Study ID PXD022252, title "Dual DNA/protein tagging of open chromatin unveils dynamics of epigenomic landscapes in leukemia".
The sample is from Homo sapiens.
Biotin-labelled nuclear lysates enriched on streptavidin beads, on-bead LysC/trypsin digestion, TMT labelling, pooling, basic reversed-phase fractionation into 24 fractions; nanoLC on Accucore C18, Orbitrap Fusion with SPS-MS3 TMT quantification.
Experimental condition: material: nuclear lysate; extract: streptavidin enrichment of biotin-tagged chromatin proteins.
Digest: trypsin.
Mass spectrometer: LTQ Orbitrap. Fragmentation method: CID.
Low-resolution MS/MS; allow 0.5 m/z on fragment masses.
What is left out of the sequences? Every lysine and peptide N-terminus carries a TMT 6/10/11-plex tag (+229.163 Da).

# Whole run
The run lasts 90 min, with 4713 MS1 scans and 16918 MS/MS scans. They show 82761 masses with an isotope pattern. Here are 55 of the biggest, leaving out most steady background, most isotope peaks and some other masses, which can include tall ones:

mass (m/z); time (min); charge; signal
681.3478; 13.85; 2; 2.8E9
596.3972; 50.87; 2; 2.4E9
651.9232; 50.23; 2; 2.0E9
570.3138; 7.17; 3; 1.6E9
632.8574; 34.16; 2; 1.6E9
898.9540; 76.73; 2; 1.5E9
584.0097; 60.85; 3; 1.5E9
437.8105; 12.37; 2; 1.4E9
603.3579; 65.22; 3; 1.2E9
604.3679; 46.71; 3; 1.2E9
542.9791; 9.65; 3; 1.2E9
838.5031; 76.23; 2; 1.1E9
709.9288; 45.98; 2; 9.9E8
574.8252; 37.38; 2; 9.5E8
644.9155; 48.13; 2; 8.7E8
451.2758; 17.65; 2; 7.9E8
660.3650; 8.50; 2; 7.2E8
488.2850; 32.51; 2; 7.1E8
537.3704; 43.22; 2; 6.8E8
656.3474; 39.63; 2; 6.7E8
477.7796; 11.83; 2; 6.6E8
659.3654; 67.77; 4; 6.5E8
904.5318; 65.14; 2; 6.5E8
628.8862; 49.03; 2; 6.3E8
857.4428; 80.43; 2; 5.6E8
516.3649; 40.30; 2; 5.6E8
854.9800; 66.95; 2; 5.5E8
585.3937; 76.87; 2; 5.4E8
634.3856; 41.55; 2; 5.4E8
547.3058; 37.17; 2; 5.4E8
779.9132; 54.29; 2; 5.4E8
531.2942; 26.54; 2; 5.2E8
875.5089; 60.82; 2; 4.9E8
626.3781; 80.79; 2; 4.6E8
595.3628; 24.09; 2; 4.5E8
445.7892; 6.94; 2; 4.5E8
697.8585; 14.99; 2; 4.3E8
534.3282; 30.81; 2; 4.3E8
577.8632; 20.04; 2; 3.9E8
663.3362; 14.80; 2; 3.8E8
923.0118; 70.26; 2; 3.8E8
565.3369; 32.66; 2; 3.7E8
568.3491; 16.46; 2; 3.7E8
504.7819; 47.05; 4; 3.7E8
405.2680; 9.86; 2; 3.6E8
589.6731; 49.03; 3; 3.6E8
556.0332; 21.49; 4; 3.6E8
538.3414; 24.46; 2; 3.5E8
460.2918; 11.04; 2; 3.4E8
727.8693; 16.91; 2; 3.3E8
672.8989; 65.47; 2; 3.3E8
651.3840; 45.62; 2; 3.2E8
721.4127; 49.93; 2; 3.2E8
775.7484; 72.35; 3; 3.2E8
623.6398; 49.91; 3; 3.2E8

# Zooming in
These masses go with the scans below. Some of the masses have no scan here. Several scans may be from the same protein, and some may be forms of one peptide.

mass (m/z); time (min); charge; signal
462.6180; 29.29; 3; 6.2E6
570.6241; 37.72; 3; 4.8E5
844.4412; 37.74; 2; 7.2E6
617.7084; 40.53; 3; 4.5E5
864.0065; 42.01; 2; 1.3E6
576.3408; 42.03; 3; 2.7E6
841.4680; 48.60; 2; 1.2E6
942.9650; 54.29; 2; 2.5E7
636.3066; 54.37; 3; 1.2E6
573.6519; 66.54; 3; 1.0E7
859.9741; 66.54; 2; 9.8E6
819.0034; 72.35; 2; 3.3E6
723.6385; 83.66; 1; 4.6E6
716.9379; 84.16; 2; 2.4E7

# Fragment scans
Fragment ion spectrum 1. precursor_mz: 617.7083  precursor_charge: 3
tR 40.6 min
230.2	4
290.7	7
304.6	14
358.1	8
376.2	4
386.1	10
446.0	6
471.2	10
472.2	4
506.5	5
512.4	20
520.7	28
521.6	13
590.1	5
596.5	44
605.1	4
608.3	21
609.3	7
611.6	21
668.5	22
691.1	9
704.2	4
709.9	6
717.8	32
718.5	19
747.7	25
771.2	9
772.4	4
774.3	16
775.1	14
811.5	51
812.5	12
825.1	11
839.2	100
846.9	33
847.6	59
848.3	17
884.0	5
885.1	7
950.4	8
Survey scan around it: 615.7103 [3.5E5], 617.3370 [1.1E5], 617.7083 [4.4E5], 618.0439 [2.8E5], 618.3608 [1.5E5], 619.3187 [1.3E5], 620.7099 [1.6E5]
Peaks accounted for:
- y7, 811.5
- y11²⁺, 691.1
- y12²⁺, 747.7
- b1, 358.1
- b2, 471.2
- b3, 608.3
- b3²⁺, 304.6
- b4, 771.2
- b4²⁺, 386.1
- b6²⁺, 520.7
- b9²⁺, 668.5
- b9³⁺, 446.0
- b10²⁺, 717.8
- b11²⁺, 774.3
- b12²⁺, 839.2
- p-H2O³⁺, 611.6
- b2+i, 472.2
- b3+i, 609.3
- y7+i, 812.5
Likeliest peptide: QLHYLRPVVVLER (confidence 0.99)

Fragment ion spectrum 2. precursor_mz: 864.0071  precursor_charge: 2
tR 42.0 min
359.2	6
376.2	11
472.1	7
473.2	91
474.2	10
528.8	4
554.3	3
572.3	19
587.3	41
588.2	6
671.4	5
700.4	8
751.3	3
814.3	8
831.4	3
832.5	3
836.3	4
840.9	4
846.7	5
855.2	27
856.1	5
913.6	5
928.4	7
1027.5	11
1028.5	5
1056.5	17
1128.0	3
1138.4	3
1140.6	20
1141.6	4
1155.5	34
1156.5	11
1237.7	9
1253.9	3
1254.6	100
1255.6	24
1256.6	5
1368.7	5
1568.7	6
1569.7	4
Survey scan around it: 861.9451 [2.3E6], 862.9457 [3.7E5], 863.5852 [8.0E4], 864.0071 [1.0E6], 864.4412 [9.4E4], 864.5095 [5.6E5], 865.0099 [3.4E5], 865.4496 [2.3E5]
Peaks accounted for:
- y1, 376.2
- y2, 473.2
- y3, 572.3
- y4, 671.4
- y6, 913.6
- y7, 1027.5
- y8, 1140.6
- y9, 1255.6
- y10, 1368.7
- b3, 587.3
- b4, 700.4
- b5, 814.3
- b6, 928.4
- b7, 1056.5
- b8, 1155.5
- b9, 1254.6
- y3-H2O, 554.3
- y9-H2O or b9-NH3, 1237.7
- p-H2O²⁺, 855.2
- y2+i, 474.2
- b3+i, 588.2
- y8+i, 1141.6
- b8+i, 1156.5
- y9+i, 1256.6
Likeliest peptide: ELDINNQVVPK (confidence 0.99)

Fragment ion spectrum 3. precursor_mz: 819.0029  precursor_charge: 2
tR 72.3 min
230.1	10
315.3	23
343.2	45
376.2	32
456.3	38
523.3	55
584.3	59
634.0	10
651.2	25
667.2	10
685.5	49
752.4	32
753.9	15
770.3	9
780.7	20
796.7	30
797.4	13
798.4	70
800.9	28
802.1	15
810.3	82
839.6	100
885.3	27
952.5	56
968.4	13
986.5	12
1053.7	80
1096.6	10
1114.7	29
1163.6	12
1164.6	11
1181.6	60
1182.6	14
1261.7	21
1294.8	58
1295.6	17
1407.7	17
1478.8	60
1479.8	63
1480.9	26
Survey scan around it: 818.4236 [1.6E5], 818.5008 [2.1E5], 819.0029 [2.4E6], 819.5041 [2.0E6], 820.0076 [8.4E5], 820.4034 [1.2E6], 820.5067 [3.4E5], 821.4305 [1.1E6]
Peaks accounted for:
- y1, 376.2
- y2, 523.3
- y3, 651.2
- y4, 752.4
- y5, 839.6
- y6, 952.5
- y7, 1053.7
- y8, 1181.6
- y9, 1294.8
- b1, 343.2
- b2, 456.3
- b3, 584.3
- b4, 685.5
- b5, 798.4
- b7, 986.5
- b8, 1114.7
- b9, 1261.7
- y8-H2O, 1163.6
- b4-H2O, 667.2
- b8-H2O, 1096.6
- a1, 315.3
- p-H2O²⁺, 810.3
- y8+i, 1182.6
- y9+i, 1295.6
Likeliest peptide: LLQTLSTQFK (confidence 0.99)

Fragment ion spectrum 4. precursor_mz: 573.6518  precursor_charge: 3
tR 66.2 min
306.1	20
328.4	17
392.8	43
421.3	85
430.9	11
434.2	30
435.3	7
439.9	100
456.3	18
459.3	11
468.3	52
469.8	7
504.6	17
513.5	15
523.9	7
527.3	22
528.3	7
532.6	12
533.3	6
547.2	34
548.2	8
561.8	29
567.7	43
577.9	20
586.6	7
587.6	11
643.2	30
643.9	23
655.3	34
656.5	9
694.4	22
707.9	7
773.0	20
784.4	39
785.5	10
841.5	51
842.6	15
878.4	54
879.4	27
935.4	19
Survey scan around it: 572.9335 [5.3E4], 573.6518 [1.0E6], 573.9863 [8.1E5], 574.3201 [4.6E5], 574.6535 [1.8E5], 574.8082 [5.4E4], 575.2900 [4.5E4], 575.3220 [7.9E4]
Peaks accounted for:
- y2, 306.1
- y3, 434.2
- y4, 547.2
- y5, 694.4
- y7, 878.4
- y7²⁺, 439.9
- y8, 935.4
- y8²⁺, 468.3
- y9²⁺, 532.6
- b2, 456.3
- b3, 527.3
- b4, 655.3
- b5, 784.4
- b5²⁺, 392.8
- b6, 841.5
- b6²⁺, 421.3
- b7²⁺, 469.8
- b8²⁺, 513.5
- b10²⁺, 643.2
- b12²⁺, 773.0
- y7-H2O²⁺, 430.9
- y8-H2O²⁺, 459.3
- y9-H2O²⁺, 523.9
- b9-H2O²⁺, 577.9
- p-H2O³⁺, 567.7
- y3+i, 435.3
- b3+i, 528.3
- y4+i, 548.2
- b4+i, 656.5
- b5+i, 785.5
- b6+i, 842.6
- y7+i, 879.4
Likeliest peptide: LIAQEGPSFLQMR (confidence 0.99)

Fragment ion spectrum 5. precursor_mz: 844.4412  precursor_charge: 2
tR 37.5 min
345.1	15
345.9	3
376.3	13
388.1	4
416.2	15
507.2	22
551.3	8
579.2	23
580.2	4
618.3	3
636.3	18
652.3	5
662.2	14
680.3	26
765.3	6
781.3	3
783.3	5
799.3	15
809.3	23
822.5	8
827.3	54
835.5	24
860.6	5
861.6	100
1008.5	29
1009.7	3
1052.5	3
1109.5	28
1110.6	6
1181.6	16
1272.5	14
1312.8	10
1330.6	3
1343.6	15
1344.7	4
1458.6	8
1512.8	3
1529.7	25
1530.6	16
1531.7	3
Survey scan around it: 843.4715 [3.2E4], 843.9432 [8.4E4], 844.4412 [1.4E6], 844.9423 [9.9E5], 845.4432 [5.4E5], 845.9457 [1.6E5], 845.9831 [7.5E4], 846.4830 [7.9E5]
Peaks accounted for:
- y1, 376.3
- y2, 507.2
- y3, 636.3
- y5, 861.6
- y6, 1008.5
- y7, 1109.5
- y8, 1272.5
- y9, 1343.6
- b1, 345.1
- b2, 416.2
- b3, 579.2
- b4, 680.3
- b5, 827.3
- b7, 1052.5
- b8, 1181.6
- y3-H2O, 618.3
- b4-H2O, 662.2
- b5-H2O, 809.3
- a2, 388.1
- a3, 551.3
- a4, 652.3
- p-H2O²⁺, 835.5
- b3+i, 580.2
- y6+i, 1009.7
- y7+i, 1110.6
- y9+i, 1344.7
Likeliest peptide: DAYTFPQEMK (confidence 0.99)

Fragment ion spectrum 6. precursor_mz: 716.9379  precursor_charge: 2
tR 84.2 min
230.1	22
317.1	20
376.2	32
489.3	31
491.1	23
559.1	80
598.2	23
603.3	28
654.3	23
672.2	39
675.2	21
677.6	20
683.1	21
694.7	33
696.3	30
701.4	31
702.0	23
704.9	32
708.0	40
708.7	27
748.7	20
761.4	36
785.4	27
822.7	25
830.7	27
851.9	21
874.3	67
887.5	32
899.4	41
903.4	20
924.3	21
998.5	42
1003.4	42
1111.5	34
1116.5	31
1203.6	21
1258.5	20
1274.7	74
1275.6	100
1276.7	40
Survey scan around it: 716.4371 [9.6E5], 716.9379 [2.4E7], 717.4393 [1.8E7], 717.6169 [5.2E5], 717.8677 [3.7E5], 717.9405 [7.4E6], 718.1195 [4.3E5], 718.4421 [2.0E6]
Peaks accounted for:
- y6, 761.4
- y7, 874.3
- y8, 1003.4
- y9, 1116.5
- b1, 317.1
- b3, 559.1
- b4, 672.2
- b5, 785.4
- b6, 899.4
- b7, 998.5
- b8, 1111.5
- b9, 1258.5
- b4-H2O, 654.3
- p-H2O²⁺, 708.0
Likeliest peptide: SLELLNVLFR (confidence 0.99)

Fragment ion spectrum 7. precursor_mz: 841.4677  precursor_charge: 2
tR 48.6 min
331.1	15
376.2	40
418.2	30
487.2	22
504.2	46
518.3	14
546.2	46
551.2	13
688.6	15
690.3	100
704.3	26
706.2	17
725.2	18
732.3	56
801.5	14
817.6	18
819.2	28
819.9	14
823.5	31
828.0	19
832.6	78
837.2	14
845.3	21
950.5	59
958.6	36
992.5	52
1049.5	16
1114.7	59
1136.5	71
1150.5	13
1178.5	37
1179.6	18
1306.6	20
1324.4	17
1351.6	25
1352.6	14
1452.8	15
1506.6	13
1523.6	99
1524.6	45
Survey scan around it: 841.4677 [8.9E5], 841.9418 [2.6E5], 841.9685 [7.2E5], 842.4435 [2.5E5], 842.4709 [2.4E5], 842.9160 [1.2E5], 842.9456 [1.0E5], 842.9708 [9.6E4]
Peaks accounted for:
- y1, 376.2
- y2, 504.2
- y4, 690.3
- y6, 950.5
- y7, 1136.5
- y9, 1351.6
- b1, 331.1
- b2, 418.2
- b3, 546.2
- b4, 732.3
- b5, 845.3
- b6, 992.5
- b7, 1049.5
- b8, 1178.5
- b9, 1306.6
- y2-NH3, 487.2
- a3, 518.3
- a4, 704.3
- p-H2O²⁺, 832.6
- b8+i, 1179.6
- y9+i, 1352.6
Likeliest peptide: TSQWLFGEQK (confidence 0.99)

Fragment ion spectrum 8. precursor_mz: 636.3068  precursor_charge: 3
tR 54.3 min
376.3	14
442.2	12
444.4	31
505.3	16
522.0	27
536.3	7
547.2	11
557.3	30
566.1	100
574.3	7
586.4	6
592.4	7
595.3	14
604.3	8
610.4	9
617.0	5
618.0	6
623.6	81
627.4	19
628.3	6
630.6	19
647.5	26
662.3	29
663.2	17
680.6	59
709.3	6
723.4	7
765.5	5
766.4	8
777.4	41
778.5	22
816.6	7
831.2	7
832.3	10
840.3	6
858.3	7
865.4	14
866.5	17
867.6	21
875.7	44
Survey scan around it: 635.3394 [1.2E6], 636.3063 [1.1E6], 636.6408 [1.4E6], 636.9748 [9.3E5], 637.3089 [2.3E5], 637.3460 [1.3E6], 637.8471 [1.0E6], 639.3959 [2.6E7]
Peaks accounted for:
- y7, 865.4
- y9²⁺, 566.1
- y10²⁺, 623.6
- y11²⁺, 680.6
- b3, 547.2
- b4, 662.3
- b5, 777.4
- b7²⁺, 522.0
- b8²⁺, 595.3
- b12²⁺, 816.6
- b8-H2O²⁺, 586.4
- p-H2O³⁺, 630.6
- b5+i, 778.5
Likeliest peptide: FGIDDQDFQNSLTR, carrying a sodium ion in place of a proton (+21.982 Da) at an undetermined site (confidence 0.40)

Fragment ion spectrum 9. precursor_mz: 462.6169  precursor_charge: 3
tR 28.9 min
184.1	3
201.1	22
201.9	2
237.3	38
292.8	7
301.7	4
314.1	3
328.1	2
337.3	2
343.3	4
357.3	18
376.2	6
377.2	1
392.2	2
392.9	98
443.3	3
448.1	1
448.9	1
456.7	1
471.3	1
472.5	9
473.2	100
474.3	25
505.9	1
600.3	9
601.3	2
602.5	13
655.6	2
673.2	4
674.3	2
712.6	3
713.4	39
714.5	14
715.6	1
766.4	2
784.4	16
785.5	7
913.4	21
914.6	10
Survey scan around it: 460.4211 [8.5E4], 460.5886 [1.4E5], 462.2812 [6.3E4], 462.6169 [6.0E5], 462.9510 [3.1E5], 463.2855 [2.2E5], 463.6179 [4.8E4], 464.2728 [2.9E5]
Peaks accounted for:
- y1, 376.2
- y2, 473.2
- y2²⁺, 237.3
- y3, 602.5
- y3²⁺, 301.7
- y4, 673.2
- y4²⁺, 337.3
- b1, 343.3
- b2, 471.3
- b3, 600.3
- b4, 713.4
- b4²⁺, 357.3
- b5, 784.4
- b5²⁺, 392.9
- b6, 913.4
- y4-H2O²⁺, 328.1
- a2, 443.3
- y1+i, 377.2
- y2+i, 474.3
- b3+i, 601.3
- y4+i, 674.3
- b4+i, 714.5
- b5+i, 785.5
Likeliest peptide: IQEIAEPK (confidence 0.99)

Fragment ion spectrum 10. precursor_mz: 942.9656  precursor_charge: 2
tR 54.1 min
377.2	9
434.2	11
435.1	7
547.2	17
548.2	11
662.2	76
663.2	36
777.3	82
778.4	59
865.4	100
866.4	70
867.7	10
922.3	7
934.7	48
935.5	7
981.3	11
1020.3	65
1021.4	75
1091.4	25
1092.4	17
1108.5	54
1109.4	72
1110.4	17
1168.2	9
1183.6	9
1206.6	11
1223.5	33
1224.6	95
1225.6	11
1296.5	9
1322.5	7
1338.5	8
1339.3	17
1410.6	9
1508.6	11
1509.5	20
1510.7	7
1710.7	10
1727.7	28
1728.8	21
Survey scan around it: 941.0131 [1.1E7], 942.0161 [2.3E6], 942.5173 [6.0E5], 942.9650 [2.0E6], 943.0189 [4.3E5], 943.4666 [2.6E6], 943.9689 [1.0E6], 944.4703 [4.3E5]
Peaks accounted for:
- y7, 865.4
- y9, 1108.5
- y10, 1223.5
- y11, 1338.5
- y13, 1508.6
- b1, 377.2
- b2, 434.2
- b3, 547.2
- b4, 662.2
- b5, 777.3
- b7, 1020.3
- b13, 1710.7
- y9-NH3, 1091.4
- b4+i, 663.2
- y7+i, 866.4
- y9-NH3+i, 1092.4
Likeliest peptide: FGIDDQDFQNSLTR (confidence 0.99)

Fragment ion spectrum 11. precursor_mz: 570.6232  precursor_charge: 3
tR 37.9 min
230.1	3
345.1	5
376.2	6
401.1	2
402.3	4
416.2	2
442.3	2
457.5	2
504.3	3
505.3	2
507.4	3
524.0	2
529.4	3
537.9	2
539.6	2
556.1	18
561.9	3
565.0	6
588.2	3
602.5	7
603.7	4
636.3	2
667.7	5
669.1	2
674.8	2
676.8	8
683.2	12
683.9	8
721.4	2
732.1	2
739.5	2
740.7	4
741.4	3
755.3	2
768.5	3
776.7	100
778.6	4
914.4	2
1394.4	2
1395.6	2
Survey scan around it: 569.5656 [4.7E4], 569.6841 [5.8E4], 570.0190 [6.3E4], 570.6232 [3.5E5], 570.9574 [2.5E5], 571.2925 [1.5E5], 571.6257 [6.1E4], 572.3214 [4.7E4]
Peaks accounted for:
- y1, 376.2
- y5²⁺, 442.3
- y9²⁺, 683.2
- b1, 345.1
- b2, 416.2
- b8²⁺, 602.5
- b9²⁺, 667.7
- y4-H2O, 768.5
Likeliest peptide: DAYTFPQEMK and a sodium ion in place of a proton (+21.982 Da), position not fixed by the fragments (confidence 0.40)

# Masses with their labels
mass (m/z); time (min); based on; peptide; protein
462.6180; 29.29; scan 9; IQEIAEPK; HEMGN
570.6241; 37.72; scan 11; DAYTFPQEMK with a sodium ion in place of a proton (+21.982 Da); the site is not settled (only a guess); HEMGN, if the peptide is right
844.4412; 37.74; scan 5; DAYTFPQEMK; HEMGN
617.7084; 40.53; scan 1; QLHYLRPVVVLER; RLF
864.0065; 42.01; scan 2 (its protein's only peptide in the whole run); ELDINNQVVPK; GOLM2 (rests on one peptide)
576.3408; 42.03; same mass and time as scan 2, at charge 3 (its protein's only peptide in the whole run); ELDINNQVVPK; GOLM2 (rests on one peptide)
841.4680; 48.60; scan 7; TSQWLFGEQK; HEMGN
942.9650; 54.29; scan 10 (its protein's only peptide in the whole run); FGIDDQDFQNSLTR; PIP4K2A (rests on one peptide)
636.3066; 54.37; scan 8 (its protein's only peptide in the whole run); FGIDDQDFQNSLTR + a sodium ion in place of a proton (+21.982 Da) (site open) (only a guess); PIP4K2A, if the peptide is right (rests on one peptide)
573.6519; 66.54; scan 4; LIAQEGPSFLQMR; RLF
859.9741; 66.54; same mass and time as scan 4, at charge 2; LIAQEGPSFLQMR; RLF
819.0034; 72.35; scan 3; LLQTLSTQFK; MYBBP1A
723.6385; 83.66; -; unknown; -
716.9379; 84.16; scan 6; SLELLNVLFR; MYBBP1A

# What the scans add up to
- Scans 1 and 4: 2 peptides of Zinc finger protein Rlf (RLF, Q13129). These scans cover residues 206-218 and 1878-1890 of its 1914 residues.
- Scans 3 and 6: 2 peptides of Myb-binding protein 1A (MYBBP1A, Q9BQG0). These scans cover residues 520-529 and 1085-1094 of its 1328 residues.
- Scans 5, 7 and 9: 3 peptides of Hemogen (HEMGN, Q9BXL5). These scans cover residues 52-61, 301-308 and 447-456 of its 484 residues. Scan 11 may belong here too.